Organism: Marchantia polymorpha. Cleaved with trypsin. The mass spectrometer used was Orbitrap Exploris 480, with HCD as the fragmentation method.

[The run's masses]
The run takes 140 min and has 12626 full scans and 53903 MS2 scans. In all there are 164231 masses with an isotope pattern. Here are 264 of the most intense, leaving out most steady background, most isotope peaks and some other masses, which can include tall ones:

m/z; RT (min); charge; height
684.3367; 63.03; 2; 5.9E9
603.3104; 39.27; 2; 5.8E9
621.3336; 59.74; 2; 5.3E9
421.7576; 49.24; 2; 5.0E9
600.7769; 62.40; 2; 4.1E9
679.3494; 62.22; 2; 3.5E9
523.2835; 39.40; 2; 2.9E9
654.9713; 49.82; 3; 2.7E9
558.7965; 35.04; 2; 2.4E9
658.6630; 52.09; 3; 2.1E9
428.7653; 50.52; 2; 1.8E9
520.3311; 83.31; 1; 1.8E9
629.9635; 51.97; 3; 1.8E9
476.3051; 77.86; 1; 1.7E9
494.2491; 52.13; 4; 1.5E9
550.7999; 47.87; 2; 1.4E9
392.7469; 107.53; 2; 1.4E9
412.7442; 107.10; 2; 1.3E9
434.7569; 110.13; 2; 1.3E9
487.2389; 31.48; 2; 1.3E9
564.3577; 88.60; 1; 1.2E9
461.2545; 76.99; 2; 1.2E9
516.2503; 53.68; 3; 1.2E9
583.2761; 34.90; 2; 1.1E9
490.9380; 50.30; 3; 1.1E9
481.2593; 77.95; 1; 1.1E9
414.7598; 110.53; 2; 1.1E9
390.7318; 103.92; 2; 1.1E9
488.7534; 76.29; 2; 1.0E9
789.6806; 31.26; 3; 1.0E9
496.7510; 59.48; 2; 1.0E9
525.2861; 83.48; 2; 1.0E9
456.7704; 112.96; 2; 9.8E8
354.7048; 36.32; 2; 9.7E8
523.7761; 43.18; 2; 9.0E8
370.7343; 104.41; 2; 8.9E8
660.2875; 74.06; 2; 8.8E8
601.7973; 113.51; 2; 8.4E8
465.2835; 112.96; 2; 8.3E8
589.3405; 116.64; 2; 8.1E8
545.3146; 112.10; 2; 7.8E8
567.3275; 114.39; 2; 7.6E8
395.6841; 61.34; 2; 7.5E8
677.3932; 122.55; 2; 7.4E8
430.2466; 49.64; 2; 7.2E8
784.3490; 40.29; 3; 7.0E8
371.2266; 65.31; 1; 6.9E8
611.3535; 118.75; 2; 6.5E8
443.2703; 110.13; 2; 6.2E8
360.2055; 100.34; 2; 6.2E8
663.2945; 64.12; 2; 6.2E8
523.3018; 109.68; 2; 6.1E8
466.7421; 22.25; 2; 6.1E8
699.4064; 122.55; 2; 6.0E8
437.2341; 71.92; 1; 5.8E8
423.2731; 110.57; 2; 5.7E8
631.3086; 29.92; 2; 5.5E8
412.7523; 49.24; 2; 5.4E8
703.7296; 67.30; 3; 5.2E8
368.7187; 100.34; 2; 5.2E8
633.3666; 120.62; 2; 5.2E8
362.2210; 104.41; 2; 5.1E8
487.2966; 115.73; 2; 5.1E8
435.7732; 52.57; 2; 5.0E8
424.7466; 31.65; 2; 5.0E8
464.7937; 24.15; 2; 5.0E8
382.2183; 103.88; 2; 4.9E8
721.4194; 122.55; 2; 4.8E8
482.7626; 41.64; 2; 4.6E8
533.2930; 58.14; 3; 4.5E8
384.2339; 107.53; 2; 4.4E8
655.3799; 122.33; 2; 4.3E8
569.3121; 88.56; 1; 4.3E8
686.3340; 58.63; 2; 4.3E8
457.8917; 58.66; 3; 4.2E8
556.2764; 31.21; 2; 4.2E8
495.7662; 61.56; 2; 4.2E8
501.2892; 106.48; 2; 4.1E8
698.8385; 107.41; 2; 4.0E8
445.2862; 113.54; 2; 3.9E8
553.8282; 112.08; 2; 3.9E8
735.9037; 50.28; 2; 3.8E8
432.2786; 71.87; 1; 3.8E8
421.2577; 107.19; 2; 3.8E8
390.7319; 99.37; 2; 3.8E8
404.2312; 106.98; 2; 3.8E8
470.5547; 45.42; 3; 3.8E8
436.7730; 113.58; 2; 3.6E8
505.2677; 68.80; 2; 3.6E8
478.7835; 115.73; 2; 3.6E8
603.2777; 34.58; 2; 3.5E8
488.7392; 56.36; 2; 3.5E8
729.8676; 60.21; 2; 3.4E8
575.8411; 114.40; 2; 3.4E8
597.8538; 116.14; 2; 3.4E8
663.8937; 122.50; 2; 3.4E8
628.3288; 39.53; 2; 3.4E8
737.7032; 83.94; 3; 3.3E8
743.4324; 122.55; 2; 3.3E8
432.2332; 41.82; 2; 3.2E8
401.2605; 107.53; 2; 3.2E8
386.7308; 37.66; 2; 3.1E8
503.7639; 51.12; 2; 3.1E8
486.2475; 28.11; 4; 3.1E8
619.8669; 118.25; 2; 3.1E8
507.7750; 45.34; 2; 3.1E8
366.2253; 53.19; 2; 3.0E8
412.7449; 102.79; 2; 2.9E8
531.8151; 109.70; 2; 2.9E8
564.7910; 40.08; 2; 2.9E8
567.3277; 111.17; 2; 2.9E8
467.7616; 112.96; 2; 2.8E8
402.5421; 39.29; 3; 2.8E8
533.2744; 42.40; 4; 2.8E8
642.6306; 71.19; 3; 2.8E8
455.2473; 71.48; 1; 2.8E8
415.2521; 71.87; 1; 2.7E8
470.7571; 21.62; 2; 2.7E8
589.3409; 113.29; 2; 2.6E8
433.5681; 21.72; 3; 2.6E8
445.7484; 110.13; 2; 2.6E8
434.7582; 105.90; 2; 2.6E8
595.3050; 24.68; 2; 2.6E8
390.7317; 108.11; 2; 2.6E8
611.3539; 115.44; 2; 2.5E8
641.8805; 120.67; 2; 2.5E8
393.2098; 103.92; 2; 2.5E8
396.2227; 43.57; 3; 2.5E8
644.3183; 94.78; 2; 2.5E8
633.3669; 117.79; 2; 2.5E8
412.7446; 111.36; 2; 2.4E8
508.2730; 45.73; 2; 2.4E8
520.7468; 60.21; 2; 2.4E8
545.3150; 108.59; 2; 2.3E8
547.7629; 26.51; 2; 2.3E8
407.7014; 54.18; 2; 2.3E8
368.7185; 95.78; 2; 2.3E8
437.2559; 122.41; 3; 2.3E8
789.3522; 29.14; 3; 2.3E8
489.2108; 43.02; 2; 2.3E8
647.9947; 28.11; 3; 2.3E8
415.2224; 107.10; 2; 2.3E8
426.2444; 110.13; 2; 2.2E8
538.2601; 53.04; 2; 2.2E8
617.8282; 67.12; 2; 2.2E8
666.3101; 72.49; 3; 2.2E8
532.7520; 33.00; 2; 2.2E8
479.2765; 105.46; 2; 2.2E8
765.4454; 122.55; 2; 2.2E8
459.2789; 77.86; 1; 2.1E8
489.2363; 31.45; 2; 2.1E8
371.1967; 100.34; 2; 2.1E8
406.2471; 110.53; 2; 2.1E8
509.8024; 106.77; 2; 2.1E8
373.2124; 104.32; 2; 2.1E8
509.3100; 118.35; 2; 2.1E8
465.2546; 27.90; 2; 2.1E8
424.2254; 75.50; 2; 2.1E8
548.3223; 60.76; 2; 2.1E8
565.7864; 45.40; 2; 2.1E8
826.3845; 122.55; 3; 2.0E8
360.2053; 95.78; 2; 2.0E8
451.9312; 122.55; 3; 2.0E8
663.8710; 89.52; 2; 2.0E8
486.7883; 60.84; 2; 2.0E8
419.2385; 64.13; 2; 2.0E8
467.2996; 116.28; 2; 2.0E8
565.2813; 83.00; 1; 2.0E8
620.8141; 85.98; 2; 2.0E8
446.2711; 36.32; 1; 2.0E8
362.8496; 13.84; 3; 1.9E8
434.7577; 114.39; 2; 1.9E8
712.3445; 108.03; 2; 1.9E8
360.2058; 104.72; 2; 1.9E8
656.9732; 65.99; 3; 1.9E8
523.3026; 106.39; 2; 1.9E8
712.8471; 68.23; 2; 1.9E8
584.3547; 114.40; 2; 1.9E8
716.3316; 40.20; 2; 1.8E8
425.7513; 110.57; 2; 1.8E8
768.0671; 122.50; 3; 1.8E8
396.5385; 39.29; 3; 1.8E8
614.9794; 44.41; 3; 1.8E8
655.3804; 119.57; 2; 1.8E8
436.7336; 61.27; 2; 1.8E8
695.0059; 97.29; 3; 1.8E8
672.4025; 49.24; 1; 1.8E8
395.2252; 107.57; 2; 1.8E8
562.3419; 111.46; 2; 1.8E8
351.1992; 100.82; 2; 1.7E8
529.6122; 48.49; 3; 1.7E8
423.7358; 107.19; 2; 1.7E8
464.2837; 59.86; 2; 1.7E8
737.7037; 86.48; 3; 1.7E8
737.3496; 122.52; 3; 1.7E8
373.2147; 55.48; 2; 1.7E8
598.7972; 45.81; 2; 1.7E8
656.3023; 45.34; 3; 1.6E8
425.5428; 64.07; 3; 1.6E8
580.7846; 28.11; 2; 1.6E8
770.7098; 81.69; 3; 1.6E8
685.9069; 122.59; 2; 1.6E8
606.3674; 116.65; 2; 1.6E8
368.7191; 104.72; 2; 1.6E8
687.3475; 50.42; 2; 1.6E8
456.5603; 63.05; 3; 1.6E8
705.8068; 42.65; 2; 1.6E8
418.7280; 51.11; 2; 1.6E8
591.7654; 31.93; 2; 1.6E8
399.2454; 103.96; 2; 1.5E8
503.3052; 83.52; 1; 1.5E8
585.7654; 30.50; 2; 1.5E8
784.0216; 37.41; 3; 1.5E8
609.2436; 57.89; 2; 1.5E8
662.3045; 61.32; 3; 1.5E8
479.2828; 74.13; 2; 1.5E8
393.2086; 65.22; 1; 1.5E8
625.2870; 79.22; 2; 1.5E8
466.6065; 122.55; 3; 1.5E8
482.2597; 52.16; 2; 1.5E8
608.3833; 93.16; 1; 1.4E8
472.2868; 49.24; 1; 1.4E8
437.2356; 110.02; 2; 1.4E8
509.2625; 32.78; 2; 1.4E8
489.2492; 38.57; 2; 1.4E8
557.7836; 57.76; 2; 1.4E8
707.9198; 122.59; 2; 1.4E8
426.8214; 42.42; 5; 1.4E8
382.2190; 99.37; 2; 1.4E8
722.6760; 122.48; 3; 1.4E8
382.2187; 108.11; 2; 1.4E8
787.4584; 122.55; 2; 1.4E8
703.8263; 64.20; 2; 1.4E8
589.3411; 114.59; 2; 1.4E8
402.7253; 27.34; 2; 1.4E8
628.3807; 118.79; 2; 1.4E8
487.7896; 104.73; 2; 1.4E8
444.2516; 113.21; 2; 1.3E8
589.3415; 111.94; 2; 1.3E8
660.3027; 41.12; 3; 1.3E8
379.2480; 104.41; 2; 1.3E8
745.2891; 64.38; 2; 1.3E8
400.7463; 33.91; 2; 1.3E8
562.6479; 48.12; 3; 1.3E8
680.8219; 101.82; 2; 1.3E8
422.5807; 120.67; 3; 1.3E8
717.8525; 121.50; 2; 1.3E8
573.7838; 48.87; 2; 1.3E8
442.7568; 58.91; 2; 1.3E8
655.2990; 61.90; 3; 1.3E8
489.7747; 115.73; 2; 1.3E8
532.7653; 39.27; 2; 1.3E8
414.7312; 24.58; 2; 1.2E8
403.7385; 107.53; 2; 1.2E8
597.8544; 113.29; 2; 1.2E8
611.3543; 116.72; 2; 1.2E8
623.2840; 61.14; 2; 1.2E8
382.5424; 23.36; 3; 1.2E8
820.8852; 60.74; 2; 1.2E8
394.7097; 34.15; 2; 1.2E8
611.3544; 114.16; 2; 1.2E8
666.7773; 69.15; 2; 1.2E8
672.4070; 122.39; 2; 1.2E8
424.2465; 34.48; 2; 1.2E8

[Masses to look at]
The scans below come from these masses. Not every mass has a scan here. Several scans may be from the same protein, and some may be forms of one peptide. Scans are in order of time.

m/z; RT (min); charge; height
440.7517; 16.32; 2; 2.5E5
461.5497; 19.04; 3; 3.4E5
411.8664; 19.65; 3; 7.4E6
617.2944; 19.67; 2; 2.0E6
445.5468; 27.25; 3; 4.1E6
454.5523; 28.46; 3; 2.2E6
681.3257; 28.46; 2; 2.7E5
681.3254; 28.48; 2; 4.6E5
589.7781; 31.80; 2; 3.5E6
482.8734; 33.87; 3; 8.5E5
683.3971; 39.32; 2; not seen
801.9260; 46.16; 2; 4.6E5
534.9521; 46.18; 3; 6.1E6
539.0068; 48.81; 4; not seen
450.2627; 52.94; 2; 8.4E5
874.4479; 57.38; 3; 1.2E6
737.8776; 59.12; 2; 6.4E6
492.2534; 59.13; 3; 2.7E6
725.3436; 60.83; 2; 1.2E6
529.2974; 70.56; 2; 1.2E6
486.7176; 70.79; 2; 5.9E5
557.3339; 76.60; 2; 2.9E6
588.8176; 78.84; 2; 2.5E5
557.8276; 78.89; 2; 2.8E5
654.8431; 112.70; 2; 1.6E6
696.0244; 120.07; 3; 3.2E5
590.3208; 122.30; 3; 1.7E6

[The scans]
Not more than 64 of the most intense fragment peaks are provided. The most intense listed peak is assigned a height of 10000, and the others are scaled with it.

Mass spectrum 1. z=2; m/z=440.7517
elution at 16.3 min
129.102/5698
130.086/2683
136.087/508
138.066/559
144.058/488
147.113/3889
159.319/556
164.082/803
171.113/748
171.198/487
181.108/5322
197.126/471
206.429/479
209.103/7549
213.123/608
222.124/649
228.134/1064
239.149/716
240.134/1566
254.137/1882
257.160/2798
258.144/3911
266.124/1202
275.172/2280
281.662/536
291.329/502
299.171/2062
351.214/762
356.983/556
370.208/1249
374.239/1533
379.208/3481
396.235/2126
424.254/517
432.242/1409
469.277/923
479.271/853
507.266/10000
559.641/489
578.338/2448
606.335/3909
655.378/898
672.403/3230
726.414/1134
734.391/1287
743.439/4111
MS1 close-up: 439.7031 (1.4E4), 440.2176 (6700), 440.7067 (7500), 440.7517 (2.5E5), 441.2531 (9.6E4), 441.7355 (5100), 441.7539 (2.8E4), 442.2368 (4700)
Identified fragments: y1-H2O (129.102); y1-NH3 (130.086); y1 (147.113); int GL (171.113); a2 (181.108); b2 (209.103); int QV (228.134); b5++ (254.137); y2-H2O (257.160); y2-NH3 (258.144); b3 (266.124); y2 (275.172); int GLQ (299.171); a4 (351.214); int AGLQ (370.208); y3 (374.239); b4 (379.208); precursor-NH3++ (432.242); int LQVQ (469.277); a5 (479.271); b5 (507.266); a6 (578.338); b6 (606.335); y6-NH3 (655.378); y6 (672.403); y7-NH3 (726.414); b7 (734.391); y7 (743.439)
Call: HAGLQVQK (99%)

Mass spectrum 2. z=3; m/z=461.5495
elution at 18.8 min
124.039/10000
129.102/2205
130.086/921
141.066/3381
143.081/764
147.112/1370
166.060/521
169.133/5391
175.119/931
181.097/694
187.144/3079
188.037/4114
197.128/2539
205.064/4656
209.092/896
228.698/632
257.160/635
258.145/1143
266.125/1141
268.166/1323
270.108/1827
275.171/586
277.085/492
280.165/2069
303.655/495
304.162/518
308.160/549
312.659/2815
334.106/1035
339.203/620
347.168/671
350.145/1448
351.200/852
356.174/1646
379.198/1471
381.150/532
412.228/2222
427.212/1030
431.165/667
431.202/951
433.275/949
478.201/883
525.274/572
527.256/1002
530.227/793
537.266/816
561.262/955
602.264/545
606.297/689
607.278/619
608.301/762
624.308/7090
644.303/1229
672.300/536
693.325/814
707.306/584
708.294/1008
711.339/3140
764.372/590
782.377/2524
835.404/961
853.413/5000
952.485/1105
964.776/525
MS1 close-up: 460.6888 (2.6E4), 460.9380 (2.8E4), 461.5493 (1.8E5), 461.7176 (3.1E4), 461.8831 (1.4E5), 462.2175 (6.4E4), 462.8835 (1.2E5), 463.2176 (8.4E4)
Identified fragments: y1-H2O (129.102); y1-NH3 (130.086); b2-CH4SO (141.066); int AA (143.081); y1 (147.112); int PV-CO (169.133); int PV (197.128); b2 (205.064); y2-H2O (257.160); y2-NH3 (258.145); int HQ (266.125); int PVA (268.166); b3-CH4SO (270.108); y2 (275.171); int M[+15.9949]E (277.085); y5-H2O++ (303.655); y5++ (312.659); b3 (334.106); int PVAA (339.203); y6-H2O++ (347.168); int PDH (350.145); y6++ (356.174); int DHQ (381.150); y3 (412.228); y8++ (427.212); int PDHQ (478.201); y10++ (525.274); y4 (527.256); b5 (530.227); b6-CH4SO (537.266); y5-H2O (606.297); y5-NH3 (607.278); b7-CH4SO (608.301); y5 (624.308); a7 (644.303); b7 (672.300); y6-H2O (693.325); y6 (711.339); y7-H2O (764.372); y7 (782.377); y8-H2O (835.404); y8 (853.413); y9 (952.485)
Call: GM[+15.9949]EPVAASPDHQK (99%)

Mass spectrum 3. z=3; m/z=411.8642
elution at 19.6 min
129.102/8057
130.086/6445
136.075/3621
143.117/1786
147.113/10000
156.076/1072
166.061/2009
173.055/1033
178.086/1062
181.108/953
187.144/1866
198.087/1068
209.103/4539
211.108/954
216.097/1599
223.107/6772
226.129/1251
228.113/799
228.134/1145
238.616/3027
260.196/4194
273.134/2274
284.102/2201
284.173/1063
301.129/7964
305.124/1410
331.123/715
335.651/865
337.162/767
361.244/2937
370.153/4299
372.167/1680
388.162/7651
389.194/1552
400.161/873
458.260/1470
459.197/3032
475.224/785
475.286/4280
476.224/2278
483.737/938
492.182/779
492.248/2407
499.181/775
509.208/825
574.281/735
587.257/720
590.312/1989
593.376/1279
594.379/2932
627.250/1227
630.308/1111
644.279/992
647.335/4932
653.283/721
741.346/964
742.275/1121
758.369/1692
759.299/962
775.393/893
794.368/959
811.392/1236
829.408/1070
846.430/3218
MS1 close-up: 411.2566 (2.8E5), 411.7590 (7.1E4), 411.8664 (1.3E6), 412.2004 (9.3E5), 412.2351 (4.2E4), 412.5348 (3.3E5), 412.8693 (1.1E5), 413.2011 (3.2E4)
Identified fragments: y1-H2O (129.102); y1-NH3 (130.086); imm(Y) (136.075); y1 (147.113); int GD (173.055); int HA-CO (181.108); int NT-H2O (198.087); int HA (209.103); int NT (216.097); a2 (223.107); y2 (260.196); int YH-CO (273.134); int YH (301.129); int DNT (331.123); int HAQ (337.162); y3 (361.244); b3-H2O (370.153); int YHA (372.167); b3 (388.162); y4-NH3 (458.260); b4 (459.197); y4 (475.286); y9-NH3++ (483.737); y9++ (492.248); b5 (587.257); y5 (590.312); b6-NH3 (627.250); y6-NH3 (630.308); b6 (644.279); y6 (647.335); b7-NH3 (742.275); y7-NH3 (758.369); b7 (759.299); y7 (775.393); y8-NH3 (829.408); y8 (846.430)
Call: SYHAQGDNTLK (99%)

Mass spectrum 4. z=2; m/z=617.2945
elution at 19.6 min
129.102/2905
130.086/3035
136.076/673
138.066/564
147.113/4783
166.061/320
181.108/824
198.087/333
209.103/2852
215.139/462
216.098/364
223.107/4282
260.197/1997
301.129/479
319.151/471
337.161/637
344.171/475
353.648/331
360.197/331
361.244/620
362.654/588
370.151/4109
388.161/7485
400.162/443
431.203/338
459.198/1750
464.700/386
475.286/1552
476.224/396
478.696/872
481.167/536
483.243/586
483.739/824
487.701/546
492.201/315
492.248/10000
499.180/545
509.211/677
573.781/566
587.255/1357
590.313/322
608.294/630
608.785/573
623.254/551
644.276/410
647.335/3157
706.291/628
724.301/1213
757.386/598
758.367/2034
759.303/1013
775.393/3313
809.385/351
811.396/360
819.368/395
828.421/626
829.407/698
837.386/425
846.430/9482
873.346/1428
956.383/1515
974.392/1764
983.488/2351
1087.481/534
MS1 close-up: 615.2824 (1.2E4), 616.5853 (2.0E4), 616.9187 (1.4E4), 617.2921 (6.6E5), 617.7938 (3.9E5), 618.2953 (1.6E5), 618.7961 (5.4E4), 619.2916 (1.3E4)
The same neutral mass as scan 3, in a different charge state and at about the same time. Recurring here: that scan's y2, y3, y4, y5, y6, y7, y8 and y9++.
Identified fragments: y1-H2O (129.102); y1-NH3 (130.086); imm(Y) (136.076); y1 (147.113); int HA-CO (181.108); int NT-H2O (198.087); int HA (209.103); int TL (215.139); int NT (216.098); a2 (223.107); y2 (260.197); int YH (301.129); int HAQ (337.161); y3 (361.244); b3-H2O (370.151); b3 (388.161); a4 (431.203); b4 (459.198); y4 (475.286); b9-H2O++ (478.696); y9-H2O++ (483.243); y9-NH3++ (483.739); b9++ (487.701); y9++ (492.248); y10++ (573.781); b5 (587.255); y5 (590.313); precursor-H2O++ (608.294); precursor-NH3++ (608.785); b6 (644.276); y6 (647.335); y7-H2O (757.386); y7-NH3 (758.367); b7 (759.303); y7 (775.393); y8-H2O (828.421); y8-NH3 (829.407); y8 (846.430); b8 (873.346); b9-H2O (956.383); b9 (974.392); y9 (983.488); b10 (1087.481)
Call: SYHAQGDNTLK (99%)

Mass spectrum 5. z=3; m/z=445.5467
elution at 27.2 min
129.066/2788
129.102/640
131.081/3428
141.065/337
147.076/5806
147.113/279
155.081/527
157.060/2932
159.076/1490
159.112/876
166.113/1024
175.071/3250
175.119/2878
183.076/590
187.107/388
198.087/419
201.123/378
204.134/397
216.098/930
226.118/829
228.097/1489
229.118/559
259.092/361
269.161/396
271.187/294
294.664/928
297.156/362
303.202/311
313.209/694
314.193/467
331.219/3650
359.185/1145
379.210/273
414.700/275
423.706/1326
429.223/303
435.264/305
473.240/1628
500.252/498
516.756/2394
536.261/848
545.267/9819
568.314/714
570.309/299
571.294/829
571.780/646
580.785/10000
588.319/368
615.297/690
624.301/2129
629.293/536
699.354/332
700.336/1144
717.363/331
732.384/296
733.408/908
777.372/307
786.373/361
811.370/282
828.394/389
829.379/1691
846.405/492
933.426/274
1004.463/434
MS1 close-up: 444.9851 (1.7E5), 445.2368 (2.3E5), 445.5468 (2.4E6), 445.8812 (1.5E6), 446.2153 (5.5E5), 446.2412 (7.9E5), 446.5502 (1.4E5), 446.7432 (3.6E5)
Identified fragments: int AG (129.066); int SA-CO (131.081); int SA-H2O (141.065); a2 (147.076); b2-H2O (157.060); int SA (159.076); int SV-CO (159.112); y2++ (166.113); b2 (175.071); y1 (175.119); int SV (187.107); int SAG-H2O (198.087); int VE-CO (201.123); int SAG (216.098); b3-H2O (228.097); int VE (229.118); int EE (259.092); y5++ (294.664); y2-H2O (313.209); y2-NH3 (314.193); y2 (331.219); y6++ (359.185); y7-H2O++ (414.700); y7++ (423.706); y3-NH3 (429.223); y8++ (473.240); y4-NH3 (500.252); y9++ (516.756); y10-H2O++ (536.261); y10++ (545.267); y5-H2O (570.309); y5-NH3 (571.294); y11-H2O++ (571.780); y11++ (580.785); y5 (588.319); y12-H2O++ (615.297); y12++ (624.301); y6-H2O (699.354); y6-NH3 (700.336); y6 (717.363); y7-H2O (828.394); y7-NH3 (829.379); y7 (846.405)
Call: SSAGSVEEAADRR (99%)

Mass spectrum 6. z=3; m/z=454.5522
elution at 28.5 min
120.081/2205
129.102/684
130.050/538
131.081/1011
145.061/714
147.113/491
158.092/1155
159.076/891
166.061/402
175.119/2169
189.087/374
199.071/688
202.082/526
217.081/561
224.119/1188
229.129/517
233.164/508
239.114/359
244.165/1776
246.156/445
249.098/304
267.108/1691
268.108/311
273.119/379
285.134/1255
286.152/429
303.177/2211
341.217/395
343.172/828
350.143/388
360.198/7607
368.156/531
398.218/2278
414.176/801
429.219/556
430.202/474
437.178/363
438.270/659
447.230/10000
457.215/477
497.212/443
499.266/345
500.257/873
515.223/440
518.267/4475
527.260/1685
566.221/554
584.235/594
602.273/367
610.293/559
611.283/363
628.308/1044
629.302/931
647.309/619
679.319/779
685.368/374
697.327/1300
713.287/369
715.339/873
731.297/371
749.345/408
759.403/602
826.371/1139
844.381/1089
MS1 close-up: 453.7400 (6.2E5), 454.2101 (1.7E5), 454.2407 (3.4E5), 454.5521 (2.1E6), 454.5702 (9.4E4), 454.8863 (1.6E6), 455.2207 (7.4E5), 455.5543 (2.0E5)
Identified fragments: imm(F) (120.081); int AS-CO (131.081); int SG (145.061); y1-NH3 (158.092); int AS (159.076); y1 (175.119); int TS (189.087); int SE-H2O (199.071); int SGG (202.082); int SE (217.081); y5++ (224.119); y2-NH3 (229.129); a2 (233.164); int HE-CO (239.114); y2 (246.156); int HE-H2O (249.098); int HE (267.108); int ASGG (273.119); int FH (285.134); y3-NH3 (286.152); y3 (303.177); y4-NH3 (343.172); int HET-H2O (350.143); y4 (360.198); int HET (368.156); b3 (398.218); int FHE (414.176); y5-H2O (429.219); y5-NH3 (430.202); y5 (447.230); a4 (499.266); y6-H2O (500.257); int FHET (515.223); y6 (518.267); b4 (527.260); b5-H2O (610.293); b5 (628.308); y7-H2O (629.302); y7 (647.309); b6-H2O (697.327); b6 (715.339); b7-H2O (826.371); b7 (844.381)
Call: LFHETSEASGGAR (99%)

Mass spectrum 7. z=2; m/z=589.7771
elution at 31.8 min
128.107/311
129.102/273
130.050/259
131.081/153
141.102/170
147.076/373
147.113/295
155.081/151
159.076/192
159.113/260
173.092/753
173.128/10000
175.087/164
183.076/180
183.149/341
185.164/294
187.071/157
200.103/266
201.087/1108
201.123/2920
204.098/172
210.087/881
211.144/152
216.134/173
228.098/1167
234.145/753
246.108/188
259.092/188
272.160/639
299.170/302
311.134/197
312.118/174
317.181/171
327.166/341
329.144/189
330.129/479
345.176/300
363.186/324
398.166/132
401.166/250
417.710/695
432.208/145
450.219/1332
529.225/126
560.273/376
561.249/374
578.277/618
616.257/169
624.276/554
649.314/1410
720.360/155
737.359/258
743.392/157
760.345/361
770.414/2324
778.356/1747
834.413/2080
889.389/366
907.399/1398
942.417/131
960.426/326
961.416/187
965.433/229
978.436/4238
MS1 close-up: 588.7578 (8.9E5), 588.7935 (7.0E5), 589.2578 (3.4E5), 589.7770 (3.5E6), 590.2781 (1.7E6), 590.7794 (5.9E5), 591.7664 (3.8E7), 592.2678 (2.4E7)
Identified fragments: y1-H2O (129.102); y1 (147.113); int AE-CO (173.092); a2 (173.128); int AE-H2O (183.076); int AQ (200.103); int AE (201.087); b2 (201.123); y2-H2O (216.134); y2 (234.145); int EE (259.092); b3 (272.160); int EAQ-H2O (311.134); int AEE-H2O (312.118); int EAQ (329.144); int AEE (330.129); y3-H2O (345.176); y3 (363.186); int AEEA (401.166); y4-H2O (432.208); y4 (450.219); y5-NH3 (561.249); y5 (578.277); y6 (649.314); y7-H2O (760.345); y7 (778.356); y8-H2O (889.389); y8 (907.399); y9-H2O (960.426); y9-NH3 (961.416); y9 (978.436)
Call: SIAEEAQSESK (99%)
Probable co-eluting peptide: ASSVPLSSM[+15.9949]QR/2 at m/z 589.79, with b2 (159.076); b3 (246.108); y5 (624.276); y6 (737.359); y7 (834.413)

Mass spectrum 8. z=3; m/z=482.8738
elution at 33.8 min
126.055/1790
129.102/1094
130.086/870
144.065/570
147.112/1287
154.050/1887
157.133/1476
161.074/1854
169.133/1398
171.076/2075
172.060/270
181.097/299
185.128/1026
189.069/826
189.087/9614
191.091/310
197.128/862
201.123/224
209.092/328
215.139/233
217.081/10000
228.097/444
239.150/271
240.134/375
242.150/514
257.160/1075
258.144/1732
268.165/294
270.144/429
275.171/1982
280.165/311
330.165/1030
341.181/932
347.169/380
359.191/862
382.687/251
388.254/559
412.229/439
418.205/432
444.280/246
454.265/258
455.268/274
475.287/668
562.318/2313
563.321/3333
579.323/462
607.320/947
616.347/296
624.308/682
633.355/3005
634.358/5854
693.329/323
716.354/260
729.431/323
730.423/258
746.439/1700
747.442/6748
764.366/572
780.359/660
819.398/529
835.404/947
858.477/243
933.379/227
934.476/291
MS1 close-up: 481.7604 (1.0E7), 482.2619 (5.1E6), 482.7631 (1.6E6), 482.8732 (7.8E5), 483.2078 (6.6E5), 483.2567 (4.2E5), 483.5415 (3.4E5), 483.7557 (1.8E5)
Relative to scan 2, the neutral mass is about 63.97 Da heavier. Recurring here: that scan's y1, y2, y3 and y5.
Identified fragments: y1-H2O (129.102); y1-NH3 (130.086); y1 (147.112); a2 (161.074); b2 (189.069); y2-H2O (257.160); y2-NH3 (258.144); y2 (275.171); y6-H3PO4++ (347.169); y7-H3PO4++ (382.687); y3 (412.229); y8-H3PO4++ (418.205); y5 (624.308); y6-H3PO4 (693.329); y7-H3PO4 (764.366); y8-H3PO4 (835.404); y8 (933.379); y9-H3PO4 (934.476)
Call: GMEPVAAS[+79.9663]PDHQK (99%)

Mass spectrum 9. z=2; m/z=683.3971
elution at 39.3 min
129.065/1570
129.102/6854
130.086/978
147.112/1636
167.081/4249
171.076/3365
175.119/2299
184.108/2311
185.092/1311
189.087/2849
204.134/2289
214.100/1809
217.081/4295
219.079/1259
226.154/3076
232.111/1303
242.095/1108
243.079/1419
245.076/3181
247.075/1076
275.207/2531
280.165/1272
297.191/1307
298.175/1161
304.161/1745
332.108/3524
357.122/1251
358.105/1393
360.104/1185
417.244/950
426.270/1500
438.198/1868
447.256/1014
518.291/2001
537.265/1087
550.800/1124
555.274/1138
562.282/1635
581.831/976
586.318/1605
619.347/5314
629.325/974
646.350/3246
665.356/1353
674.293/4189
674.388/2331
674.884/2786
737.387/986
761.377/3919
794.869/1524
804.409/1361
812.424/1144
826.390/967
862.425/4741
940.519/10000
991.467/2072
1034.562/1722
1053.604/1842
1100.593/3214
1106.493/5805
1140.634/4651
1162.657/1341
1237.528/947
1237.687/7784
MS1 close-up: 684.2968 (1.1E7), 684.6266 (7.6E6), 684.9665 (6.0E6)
Identified fragments: y1-H2O (129.102); y1-NH3 (130.086); y1 (147.112); y2 (204.134); b2 (226.154); int PSL-H2O (280.165); int PSL (298.175); b4 (426.270); b11++ (581.831); y12++ (619.347); precursor-H2O++ (674.388); precursor-NH3++ (674.884); y9 (940.519); y10 (1053.604); y11 (1140.634); b11 (1162.657); y12 (1237.687)
Call: KPSLPARPSLDGK (99%)

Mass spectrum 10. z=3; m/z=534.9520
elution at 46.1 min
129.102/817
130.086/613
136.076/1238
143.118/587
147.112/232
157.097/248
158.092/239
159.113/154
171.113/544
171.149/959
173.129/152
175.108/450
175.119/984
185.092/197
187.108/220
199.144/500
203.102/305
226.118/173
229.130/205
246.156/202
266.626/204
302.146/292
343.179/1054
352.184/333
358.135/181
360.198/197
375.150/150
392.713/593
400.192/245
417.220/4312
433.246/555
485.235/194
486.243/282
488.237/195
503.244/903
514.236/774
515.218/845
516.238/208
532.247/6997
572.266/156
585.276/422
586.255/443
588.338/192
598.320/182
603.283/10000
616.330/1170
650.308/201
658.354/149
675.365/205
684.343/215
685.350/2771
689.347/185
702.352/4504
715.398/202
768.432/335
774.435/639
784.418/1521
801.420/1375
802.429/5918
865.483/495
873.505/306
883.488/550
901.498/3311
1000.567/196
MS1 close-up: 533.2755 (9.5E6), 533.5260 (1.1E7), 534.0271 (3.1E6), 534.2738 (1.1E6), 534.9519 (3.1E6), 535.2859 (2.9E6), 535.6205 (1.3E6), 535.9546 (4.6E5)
Identified fragments: int VA-CO (143.118); y1-NH3 (158.092); int SV-CO (159.113); int VA (171.113); int VV-CO (171.149); y1 (175.119); int SV (187.108); int VV (199.144); y2-NH3 (229.130); y2 (246.156); y5++ (266.626); y6++ (302.146); b7++ (352.184); int AN[+0.9840]GN (358.135); y3 (360.198); int ASSE (375.150); b8-H2O++ (392.713); y4-NH3 (400.192); y4 (417.220); b5-H2O (485.235); b5 (503.244); y5-NH3 (515.218); y5 (532.247); y6-NH3 (586.255); a6 (588.338); b6-H2O (598.320); y6 (603.283); b6 (616.330); b7-H2O (685.350); y7 (702.352); a8 (774.435); b8-H2O (784.418); y8 (801.420); b8 (802.429); a9 (873.505); b9-H2O (883.488); b9 (901.498); b10 (1000.567)
Call: KASSEISVVVAN[+0.9840]GNAR (99%)

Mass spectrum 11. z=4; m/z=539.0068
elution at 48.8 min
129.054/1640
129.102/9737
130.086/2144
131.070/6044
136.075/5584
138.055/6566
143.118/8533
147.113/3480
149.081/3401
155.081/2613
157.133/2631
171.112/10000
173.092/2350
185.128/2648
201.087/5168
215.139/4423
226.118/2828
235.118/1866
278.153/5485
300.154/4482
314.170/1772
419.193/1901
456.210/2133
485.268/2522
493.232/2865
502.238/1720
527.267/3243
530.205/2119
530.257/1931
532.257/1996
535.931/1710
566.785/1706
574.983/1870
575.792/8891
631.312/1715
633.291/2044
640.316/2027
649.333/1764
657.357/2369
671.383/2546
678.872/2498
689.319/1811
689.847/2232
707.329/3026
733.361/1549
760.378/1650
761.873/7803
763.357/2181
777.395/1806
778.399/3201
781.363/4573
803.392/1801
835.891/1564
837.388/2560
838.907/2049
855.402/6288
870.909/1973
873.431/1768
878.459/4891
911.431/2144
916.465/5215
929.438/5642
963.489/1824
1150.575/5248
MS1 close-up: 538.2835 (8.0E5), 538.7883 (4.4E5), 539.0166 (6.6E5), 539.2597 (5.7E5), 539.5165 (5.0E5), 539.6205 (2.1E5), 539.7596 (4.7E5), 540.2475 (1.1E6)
Identified fragments: y1-H2O (129.102); y1-NH3 (130.086); a2 (143.118); y1 (147.113); b2 (171.112); y2 (278.153); b3 (300.154); int AEL (314.170); y9++ (527.267); y10-H2O++ (566.785); y10++ (575.792); y11-H2O++ (631.312); y11++ (640.316); y12-NH3++ (689.319); y6 (760.378); y8 (916.465); y10 (1150.575)
Call: VAELAMGSDEPHGVNRPDMK (75%)

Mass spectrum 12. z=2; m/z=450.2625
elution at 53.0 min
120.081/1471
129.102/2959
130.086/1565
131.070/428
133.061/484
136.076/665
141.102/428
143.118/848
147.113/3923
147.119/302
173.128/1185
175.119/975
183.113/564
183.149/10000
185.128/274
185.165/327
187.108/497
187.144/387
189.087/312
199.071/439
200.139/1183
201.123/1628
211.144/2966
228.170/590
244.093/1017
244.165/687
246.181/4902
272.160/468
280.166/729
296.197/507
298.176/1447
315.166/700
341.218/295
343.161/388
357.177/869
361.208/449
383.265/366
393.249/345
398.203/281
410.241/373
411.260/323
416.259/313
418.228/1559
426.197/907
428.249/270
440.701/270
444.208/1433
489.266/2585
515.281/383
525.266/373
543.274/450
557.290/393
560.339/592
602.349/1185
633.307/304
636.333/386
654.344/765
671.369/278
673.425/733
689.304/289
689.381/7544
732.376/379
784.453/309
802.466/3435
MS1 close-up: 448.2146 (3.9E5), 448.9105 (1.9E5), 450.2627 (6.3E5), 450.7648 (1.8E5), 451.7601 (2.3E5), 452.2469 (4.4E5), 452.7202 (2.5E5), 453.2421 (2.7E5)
Identified fragments: y1-H2O (129.102); y1-NH3 (130.086); y1 (147.113); int LS-CO (173.128); int LS-H2O (183.113); a2 (183.149); int LA (185.128); int LS (201.123); b2 (211.144); y2-H2O (228.170); int AGD (244.093); y2 (246.181); int SLA (272.160); b3-H2O (280.166); b3 (298.176); int AGDV (343.161); int LAGD (357.177); y3 (361.208); a4 (383.265); b4-H2O (393.249); b4 (411.260); y4 (418.228); y5 (489.266); y6 (602.349); b7-H2O (636.333); b7 (654.344); y7-H2O (671.369); y7 (689.381); y8-H2O (784.453); y8 (802.466)
Call: PLSLAGDVK (99%)

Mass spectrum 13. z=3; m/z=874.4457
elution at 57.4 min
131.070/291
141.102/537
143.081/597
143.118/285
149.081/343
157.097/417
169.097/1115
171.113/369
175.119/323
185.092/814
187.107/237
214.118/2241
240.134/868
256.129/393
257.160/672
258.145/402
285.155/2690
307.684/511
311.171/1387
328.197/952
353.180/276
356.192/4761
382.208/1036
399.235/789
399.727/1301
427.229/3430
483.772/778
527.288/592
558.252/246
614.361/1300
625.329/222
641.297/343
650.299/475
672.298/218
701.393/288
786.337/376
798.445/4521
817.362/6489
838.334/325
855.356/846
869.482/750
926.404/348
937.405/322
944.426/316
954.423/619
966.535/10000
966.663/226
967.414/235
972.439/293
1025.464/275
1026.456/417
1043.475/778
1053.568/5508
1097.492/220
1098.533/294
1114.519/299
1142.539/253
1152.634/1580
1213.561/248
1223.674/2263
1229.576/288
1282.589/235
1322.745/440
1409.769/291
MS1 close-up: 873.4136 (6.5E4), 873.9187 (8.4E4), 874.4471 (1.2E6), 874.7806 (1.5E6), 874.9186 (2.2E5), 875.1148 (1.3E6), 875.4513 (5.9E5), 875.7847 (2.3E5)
Identified fragments: int AP-CO (141.102); b2 (143.081); int VA-CO (143.118); int SP-CO (157.097); int AP (169.097); int VA (171.113); y1 (175.119); int SP (185.092); int SV (187.107); b3 (214.118); int AAP (240.134); int SPA (256.129); y2-NH3 (257.160); int SVA (258.145); b4 (285.155); y6++ (307.684); int AAAP (311.171); a5 (328.197); int SPAP (353.180); b5 (356.192); a6 (399.235); y8++ (399.727); b6 (427.229); y10++ (483.772); y11++ (527.288); int PTSASN (558.252); y6 (614.361); b8 (625.329); y7 (701.393); y8 (798.445); y9 (869.482); y10 (966.535); y11 (1053.568); y12 (1152.634); y13 (1223.674); y14 (1322.745); y15 (1409.769)
Call: AAAAAAPTSASNNNSVAVSPAPSPAATVR (99%)

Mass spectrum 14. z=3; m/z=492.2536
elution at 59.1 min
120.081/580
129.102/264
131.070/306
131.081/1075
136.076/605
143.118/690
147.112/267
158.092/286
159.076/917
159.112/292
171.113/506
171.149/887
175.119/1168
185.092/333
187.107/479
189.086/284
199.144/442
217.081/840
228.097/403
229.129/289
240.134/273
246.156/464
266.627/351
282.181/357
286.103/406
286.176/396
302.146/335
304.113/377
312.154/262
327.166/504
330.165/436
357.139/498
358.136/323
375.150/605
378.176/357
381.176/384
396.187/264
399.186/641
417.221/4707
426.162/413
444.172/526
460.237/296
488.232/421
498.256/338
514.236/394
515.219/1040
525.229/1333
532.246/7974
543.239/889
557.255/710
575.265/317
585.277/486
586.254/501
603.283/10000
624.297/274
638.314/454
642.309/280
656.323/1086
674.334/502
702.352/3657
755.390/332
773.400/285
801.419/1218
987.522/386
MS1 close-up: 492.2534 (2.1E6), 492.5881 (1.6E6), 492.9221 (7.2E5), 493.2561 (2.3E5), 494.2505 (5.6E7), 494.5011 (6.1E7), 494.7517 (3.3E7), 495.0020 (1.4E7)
Relative to scan 10, the neutral mass is about 128.10 Da lighter. Shared peaks include scan 10's y2, y4, y5, y5++, y6, y6++, y7 and y8. Moved by the same mass: that scan's b5 to 375.150 (b4 here), b6 to 488.232 (b5 here), b8 to 674.334 (b7 here), b9 to 773.400 (b8 here).
Identified fragments: a2 (131.081); int VA-CO (143.118); y1-NH3 (158.092); b2 (159.076); int SV-CO (159.112); int VA (171.113); int VV-CO (171.149); y1 (175.119); int SV (187.107); int SE-CO (189.086); int VV (199.144); int SE (217.081); b3-H2O (228.097); y2-NH3 (229.129); y2 (246.156); y5++ (266.627); int SSE-H2O (286.103); int SVV (286.176); y6++ (302.146); int SSE (304.113); int SEI-H2O (312.154); int SEI (330.165); b4-H2O (357.139); int AN[+0.9840]GN (358.136); b4 (375.150); y4 (417.221); a5 (460.237); b5 (488.232); y5-NH3 (515.219); y5 (532.246); b6-H2O (557.255); b6 (575.265); y6-NH3 (586.254); y6 (603.283); b7-H2O (656.323); b7 (674.334); y7 (702.352); b8-H2O (755.390); b8 (773.400); y8 (801.419); y10 (987.522)
Call: ASSEISVVVAN[+0.9840]GNAR (98%)

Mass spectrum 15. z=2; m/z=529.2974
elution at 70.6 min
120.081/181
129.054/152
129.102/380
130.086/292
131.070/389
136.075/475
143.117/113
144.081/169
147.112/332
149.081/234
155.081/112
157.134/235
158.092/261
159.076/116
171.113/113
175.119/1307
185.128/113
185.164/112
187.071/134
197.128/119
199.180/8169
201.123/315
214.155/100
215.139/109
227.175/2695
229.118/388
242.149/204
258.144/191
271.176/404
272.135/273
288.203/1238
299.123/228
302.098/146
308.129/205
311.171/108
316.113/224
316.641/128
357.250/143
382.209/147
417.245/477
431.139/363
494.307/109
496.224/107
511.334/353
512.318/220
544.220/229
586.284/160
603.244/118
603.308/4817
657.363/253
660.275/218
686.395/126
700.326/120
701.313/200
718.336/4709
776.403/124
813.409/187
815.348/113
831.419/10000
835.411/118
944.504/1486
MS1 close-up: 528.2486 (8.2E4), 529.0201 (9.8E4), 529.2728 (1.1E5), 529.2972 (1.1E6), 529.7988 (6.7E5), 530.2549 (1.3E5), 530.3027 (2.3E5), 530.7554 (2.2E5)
Identified fragments: y1-NH3 (158.092); int GE-CO (159.076); y1 (175.119); int GE (187.071); a2 (199.180); int ID-CO (201.123); b2 (227.175); int ID (229.118); y2-NH3 (271.176); y2 (288.203); int DGE (302.098); int GEE (316.113); y3 (417.245); int DGEE (431.139); y5-NH3 (586.284); y5 (603.308); y6-H2O (700.326); y6-NH3 (701.313); y6 (718.336); y7-H2O (813.409); y7 (831.419); y8 (944.504)
Call: IIIDGEEIR (99%)

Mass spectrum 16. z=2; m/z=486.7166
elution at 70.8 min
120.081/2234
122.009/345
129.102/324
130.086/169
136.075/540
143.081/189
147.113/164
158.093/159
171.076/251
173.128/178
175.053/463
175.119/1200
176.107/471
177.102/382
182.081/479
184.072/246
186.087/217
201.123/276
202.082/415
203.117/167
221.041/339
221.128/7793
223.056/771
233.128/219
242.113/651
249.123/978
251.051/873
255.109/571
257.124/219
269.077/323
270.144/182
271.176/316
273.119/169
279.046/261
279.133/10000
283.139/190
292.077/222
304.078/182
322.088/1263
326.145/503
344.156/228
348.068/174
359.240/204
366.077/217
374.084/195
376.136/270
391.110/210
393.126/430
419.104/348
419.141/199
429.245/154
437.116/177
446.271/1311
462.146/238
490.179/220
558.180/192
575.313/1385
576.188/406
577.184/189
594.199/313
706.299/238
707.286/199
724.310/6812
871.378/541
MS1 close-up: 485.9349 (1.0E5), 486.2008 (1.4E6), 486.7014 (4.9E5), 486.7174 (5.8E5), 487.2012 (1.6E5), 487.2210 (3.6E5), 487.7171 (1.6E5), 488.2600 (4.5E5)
Identified fragments: imm(F) (120.081); y1-NH3 (158.093); y1 (175.119); a2 (221.128); b2 (249.123); int C[+45.9877]E-CO (251.051); y2-NH3 (271.176); int C[+45.9877]E (279.046); int C[+45.9877]ES-H2O (348.068); y3 (359.240); int C[+45.9877]ES (366.077); y4-NH3 (429.245); int C[+45.9877]ESA (437.116); y4 (446.271); y5 (575.313); y6-H2O (706.299); y6-NH3 (707.286); y6 (724.310); y7 (871.378)
Call: TFC[+45.9877]ESALR (99%)

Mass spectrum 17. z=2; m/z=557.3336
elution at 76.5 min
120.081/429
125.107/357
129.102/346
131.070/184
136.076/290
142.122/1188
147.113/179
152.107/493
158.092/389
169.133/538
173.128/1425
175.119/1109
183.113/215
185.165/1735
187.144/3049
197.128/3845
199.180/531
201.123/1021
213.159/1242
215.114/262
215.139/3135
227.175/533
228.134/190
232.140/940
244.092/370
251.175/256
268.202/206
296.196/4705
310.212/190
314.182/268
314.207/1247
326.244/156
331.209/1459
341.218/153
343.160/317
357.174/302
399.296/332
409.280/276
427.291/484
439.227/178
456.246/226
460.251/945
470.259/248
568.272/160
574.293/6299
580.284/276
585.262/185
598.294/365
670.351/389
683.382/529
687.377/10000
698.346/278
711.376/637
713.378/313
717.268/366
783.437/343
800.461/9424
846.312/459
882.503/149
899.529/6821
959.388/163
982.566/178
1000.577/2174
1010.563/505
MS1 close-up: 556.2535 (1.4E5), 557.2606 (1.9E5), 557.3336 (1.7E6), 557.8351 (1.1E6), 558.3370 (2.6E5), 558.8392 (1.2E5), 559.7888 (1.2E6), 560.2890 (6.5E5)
Identified fragments: y1-NH3 (158.092); int TV-CO (173.128); y1 (175.119); int TV-H2O (183.113); int VL-CO (185.165); a2 (187.144); b2-H2O (197.128); int LL-CO (199.180); int TV (201.123); int VL (213.159); y2-NH3 (215.114); b2 (215.139); int LL (227.175); int LN (228.134); y2 (232.140); int NE (244.092); b3-H2O (296.196); y3-NH3 (314.182); b3 (314.207); int VLL (326.244); y3 (331.209); int LLN (341.218); int NEV (343.160); int LNE (357.174); a4 (399.296); b4-H2O (409.280); b4 (427.291); int LNEV (456.246); y4 (460.251); int LLNE (470.259); y5 (574.293); y6-NH3 (670.351); y6 (687.377); y7-NH3 (783.437); y7 (800.461); y8-NH3 (882.503); y8 (899.529); y9-H2O (982.566); y9 (1000.577)
Call: LTVLLNEVGR (99%)

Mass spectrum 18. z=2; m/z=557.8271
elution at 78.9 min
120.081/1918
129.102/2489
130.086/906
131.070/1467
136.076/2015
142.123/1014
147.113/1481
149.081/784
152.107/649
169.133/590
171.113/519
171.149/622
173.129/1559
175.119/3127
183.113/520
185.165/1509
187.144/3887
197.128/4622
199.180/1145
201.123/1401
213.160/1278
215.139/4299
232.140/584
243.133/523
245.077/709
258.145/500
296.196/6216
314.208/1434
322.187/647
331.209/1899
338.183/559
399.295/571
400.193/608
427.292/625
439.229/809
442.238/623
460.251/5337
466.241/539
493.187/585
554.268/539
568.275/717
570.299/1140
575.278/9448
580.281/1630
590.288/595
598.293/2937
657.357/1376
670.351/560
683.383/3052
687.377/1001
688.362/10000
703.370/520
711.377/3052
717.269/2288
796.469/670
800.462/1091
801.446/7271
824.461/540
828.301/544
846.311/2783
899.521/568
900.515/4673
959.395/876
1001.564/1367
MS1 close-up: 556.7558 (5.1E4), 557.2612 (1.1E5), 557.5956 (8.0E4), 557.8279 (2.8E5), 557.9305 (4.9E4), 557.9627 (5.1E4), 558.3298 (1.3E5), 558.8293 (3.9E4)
Relative to scan 17, the neutral mass is about 0.99 Da heavier. Recurring here: that scan's b2, b3, b4, y1, y2, y3 and y4. Moved by the same mass: that scan's y5 to 575.278, y6 to 688.362, y7 to 801.446, y8 to 900.515, y9 to 1001.564.
Identified fragments: int TV-CO (173.129); y1 (175.119); int TV-H2O (183.113); int VL-CO (185.165); a2 (187.144); b2-H2O (197.128); int TV (201.123); int VL (213.160); b2 (215.139); y2 (232.140); int N[+0.9840]E (245.077); b3-H2O (296.196); b3 (314.208); y3 (331.209); a4 (399.295); b4 (427.292); y4-H2O (442.238); y4 (460.251); y5 (575.278); y6-H2O (670.351); y6 (688.362); y7 (801.446); y8 (900.515); y9 (1001.564)
Call: LTVLLN[+0.9840]EVGR (99%)

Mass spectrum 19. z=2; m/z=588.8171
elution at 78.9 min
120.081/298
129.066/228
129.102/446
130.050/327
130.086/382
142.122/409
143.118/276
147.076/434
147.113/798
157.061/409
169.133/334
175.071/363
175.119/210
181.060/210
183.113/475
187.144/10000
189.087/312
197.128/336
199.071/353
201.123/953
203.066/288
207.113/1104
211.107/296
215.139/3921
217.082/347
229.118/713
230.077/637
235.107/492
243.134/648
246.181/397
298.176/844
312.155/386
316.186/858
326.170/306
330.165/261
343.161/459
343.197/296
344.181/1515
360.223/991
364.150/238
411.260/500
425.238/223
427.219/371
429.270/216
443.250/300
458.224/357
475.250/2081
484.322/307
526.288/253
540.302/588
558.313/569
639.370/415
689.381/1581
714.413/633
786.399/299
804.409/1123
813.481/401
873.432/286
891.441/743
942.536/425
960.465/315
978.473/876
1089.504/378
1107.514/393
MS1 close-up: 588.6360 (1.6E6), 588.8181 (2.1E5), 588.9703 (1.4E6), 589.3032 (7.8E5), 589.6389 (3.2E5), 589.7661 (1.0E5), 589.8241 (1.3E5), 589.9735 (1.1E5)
Identified fragments: imm(F) (120.081); y1 (175.119); a2 (207.113); b2 (235.107); b3 (364.150); y4 (484.322); y6 (714.413); y7 (813.481)
Call: SFEVTELPVR (60%)

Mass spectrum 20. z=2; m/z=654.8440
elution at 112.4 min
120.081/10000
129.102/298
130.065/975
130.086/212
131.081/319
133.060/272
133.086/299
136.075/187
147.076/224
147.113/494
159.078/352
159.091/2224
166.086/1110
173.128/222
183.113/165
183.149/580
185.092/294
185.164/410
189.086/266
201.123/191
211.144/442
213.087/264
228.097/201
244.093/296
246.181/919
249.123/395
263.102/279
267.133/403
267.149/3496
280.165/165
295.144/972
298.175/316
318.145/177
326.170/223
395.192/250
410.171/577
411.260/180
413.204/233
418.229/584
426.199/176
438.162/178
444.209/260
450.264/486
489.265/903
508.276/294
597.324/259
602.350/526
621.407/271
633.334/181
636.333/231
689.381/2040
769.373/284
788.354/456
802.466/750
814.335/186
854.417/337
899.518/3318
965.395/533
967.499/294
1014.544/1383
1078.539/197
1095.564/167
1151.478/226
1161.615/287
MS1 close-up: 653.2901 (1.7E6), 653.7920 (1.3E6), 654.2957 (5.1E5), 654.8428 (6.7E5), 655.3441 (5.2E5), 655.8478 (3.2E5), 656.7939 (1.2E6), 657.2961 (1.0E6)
Compared with scan 12, the neutral mass is about 409.16 Da heavier. The peaks in common include scan 12's y1, y2, y4, y5, y6, y7 and y8.
Identified fragments: imm(F) (120.081); y1-H2O (129.102); y1-NH3 (130.086); y1 (147.113); int LS-CO (173.128); int LS-H2O (183.113); int PL-CO (183.149); int DP-CO (185.092); int LS (201.123); int PL (211.144); int DP (213.087); int AGD (244.093); y2 (246.181); int FD (263.102); a2 (267.149); int PLS-H2O (280.165); b2 (295.144); int PLS (298.175); int DPL (326.170); b3 (410.171); int PLSL (411.260); int DPLS (413.204); y4 (418.229); y9++ (450.264); y5 (489.265); y6 (602.350); y7 (689.381); y8 (802.466); y9 (899.518); y10 (1014.544); y11 (1161.615)
Call: FFDPLSLAGDVK (99%)

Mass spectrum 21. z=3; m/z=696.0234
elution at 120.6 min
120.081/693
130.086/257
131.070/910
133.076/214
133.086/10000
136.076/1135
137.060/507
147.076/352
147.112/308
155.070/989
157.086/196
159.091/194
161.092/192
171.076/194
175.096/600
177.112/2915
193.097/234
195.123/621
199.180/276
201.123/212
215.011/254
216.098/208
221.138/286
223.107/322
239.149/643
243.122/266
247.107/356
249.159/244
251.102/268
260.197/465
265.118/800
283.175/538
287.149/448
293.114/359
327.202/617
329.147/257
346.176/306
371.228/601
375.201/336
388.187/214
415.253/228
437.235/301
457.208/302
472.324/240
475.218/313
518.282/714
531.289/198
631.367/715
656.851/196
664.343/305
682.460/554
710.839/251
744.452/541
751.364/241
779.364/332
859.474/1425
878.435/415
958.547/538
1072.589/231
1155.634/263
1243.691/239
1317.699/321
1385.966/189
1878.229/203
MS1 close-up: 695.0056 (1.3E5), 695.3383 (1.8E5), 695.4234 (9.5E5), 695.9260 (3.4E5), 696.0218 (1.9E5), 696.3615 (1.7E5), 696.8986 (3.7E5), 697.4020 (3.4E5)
Identified fragments: y1-NH3 (130.086); imm(Y) (136.076); y1 (147.112); y3++ (195.123); y2 (260.197); a2 (265.118); b2 (293.114); int NVD (329.147); y3-H2O (371.228); b3-H2O (388.187); b4-H2O (475.218); y4 (518.282); y5 (631.367); y6 (744.452); b6-H2O (751.364); y7 (859.474); y8 (958.547); y9 (1072.589); y10-H2O (1155.634); y12 (1317.699)
Call: EYLSYLGSTNVDLIEELK (99%)

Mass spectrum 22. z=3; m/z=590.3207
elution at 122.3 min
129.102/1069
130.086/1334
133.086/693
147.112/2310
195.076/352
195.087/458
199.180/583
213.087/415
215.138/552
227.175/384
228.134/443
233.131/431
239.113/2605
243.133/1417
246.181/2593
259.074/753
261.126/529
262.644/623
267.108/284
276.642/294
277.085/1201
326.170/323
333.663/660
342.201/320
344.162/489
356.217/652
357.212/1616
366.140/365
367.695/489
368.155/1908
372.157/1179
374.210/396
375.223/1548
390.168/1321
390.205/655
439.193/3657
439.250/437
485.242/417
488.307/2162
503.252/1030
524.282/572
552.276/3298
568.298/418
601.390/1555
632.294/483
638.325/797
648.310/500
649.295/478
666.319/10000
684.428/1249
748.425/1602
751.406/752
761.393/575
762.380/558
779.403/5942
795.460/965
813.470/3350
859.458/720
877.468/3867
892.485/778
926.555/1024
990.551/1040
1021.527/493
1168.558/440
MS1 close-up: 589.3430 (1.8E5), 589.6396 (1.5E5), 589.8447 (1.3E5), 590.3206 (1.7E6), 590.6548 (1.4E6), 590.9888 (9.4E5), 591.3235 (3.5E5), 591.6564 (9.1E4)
Identified fragments: y1-H2O (129.102); y1-NH3 (130.086); y1 (147.112); int LL-CO (199.180); int LE-CO (215.138); int LL (227.175); int IN (228.134); int M[+15.9949]I-CO (233.131); b2 (239.113); int LE (243.133); y2 (246.181); int EM[+15.9949]-H2O (259.074); int M[+15.9949]I (261.126); int HE (267.108); b5++ (276.642); int EM[+15.9949] (277.085); b6++ (333.663); int LEV (342.201); int LLE (356.217); y3-H2O (357.212); b3 (368.155); int LEM[+15.9949]-H2O (372.157); int M[+15.9949]IL (374.210); y3 (375.223); int LEM[+15.9949] (390.168); b7++ (390.205); b4 (439.193); y4 (488.307); int LLEM[+15.9949] (503.252); a5 (524.282); b5 (552.276); y5 (601.390); a6 (638.325); b6-H2O (648.310); b6-NH3 (649.295); b6 (666.319); y6-CH4SO (684.428); y6 (748.425); a7 (751.406); b7-H2O (761.393); b7 (779.403); y7-CH4SO (813.470); y7-H2O (859.458); y7 (877.468); b8 (892.485); y8-CH4SO (926.555); y8 (990.551); b9 (1021.527); b10 (1168.558)
Call: THEAINLLEM[+15.9949]ILEVK (99%)

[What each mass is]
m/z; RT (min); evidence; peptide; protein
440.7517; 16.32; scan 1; HAGLQVQK; MalT-like TPR region domain-containing protein (A0A176WC15)
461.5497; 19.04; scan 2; GM[+15.9949]EPVAASPDHQK; MalT-like TPR region domain-containing protein (A0A176WC15)
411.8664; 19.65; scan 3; SYHAQGDNTLK; MalT-like TPR region domain-containing protein (A0A176WC15)
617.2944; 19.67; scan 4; SYHAQGDNTLK; MalT-like TPR region domain-containing protein (A0A176WC15)
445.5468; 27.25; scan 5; SSAGSVEEAADRR; MalT-like TPR region domain-containing protein (A0A176WC15)
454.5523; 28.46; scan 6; LFHETSEASGGAR; Sec16 Sec23-binding domain-containing protein (A0A176WS05)
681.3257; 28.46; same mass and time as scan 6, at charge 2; LFHETSEASGGAR; Sec16 Sec23-binding domain-containing protein (A0A176WS05)
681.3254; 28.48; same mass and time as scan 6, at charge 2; LFHETSEASGGAR; Sec16 Sec23-binding domain-containing protein (A0A176WS05)
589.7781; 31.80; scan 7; SIAEEAQSESK; Coatomer subunit beta' (A0AAF6AX93)
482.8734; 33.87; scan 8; GMEPVAAS[+79.9663]PDHQK; MalT-like TPR region domain-containing protein (A0A176WC15)
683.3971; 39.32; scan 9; KPSLPARPSLDGK; MalT-like TPR region domain-containing protein (A0A176WC15)
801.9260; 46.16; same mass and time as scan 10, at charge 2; KASSEISVVVAN[+0.9840]GNAR; MalT-like TPR region domain-containing protein (A0A176WC15)
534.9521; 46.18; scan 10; KASSEISVVVAN[+0.9840]GNAR; MalT-like TPR region domain-containing protein (A0A176WC15)
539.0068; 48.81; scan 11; VAELAMGSDEPHGVNRPDMK (uncertain); -
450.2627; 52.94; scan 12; PLSLAGDVK; Chlorophyll a-b binding protein, chloroplastic (A0A176VZD6)
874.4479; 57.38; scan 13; AAAAAAPTSASNNNSVAVSPAPSPAATVR; MalT-like TPR region domain-containing protein (A0A176WC15)
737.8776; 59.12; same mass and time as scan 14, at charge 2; ASSEISVVVAN[+0.9840]GNAR; MalT-like TPR region domain-containing protein (A0A176WC15)
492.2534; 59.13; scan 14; ASSEISVVVAN[+0.9840]GNAR; MalT-like TPR region domain-containing protein (A0A176WC15)
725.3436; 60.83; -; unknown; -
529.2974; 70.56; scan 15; IIIDGEEIR; PORR domain-containing protein (A0A176WHH0)
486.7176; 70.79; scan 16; TFC[+45.9877]ESALR; a variant or close relative of MalT-like TPR region domain-containing protein (A0A176WC15)
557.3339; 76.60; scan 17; LTVLLNEVGR; MalT-like TPR region domain-containing protein (A0A176WC15)
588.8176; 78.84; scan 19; SFEVTELPVR (uncertain); Coatomer subunit beta' (A0AAF6AX93), if the peptide is right
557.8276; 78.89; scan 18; LTVLLN[+0.9840]EVGR; MalT-like TPR region domain-containing protein (A0A176WC15)
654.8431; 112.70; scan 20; FFDPLSLAGDVK; Chlorophyll a-b binding protein, chloroplastic (A0A176VZD6)
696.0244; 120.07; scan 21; EYLSYLGSTNVDLIEELK; Coatomer subunit beta' (A0AAF6AX93)
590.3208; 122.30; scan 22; THEAINLLEM[+15.9949]ILEVK; MalT-like TPR region domain-containing protein (A0A176WC15)

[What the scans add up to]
- Scans 1, 2, 3, 4, 5, 8, 9, 10, 13, 14, 16, 17, 18 and 22: 11 peptides of MalT-like TPR region domain-containing protein (AXG93_4295s1260, A0A176WC15) or of its close relatives.
- Scans 7 and 21: 2 peptides of Coatomer subunit beta' (Mp_3g04060, A0AAF6AX93). These scans cover residues 660-670 and 824-841 of its 916 residues. Scan 19 may belong here too.
- Scans 12 and 20: 2 peptides of Chlorophyll a-b binding protein, chloroplastic (AXG93_3457s1140, A0A176VZD6). These scans cover residues 210-221 of its 269 residues.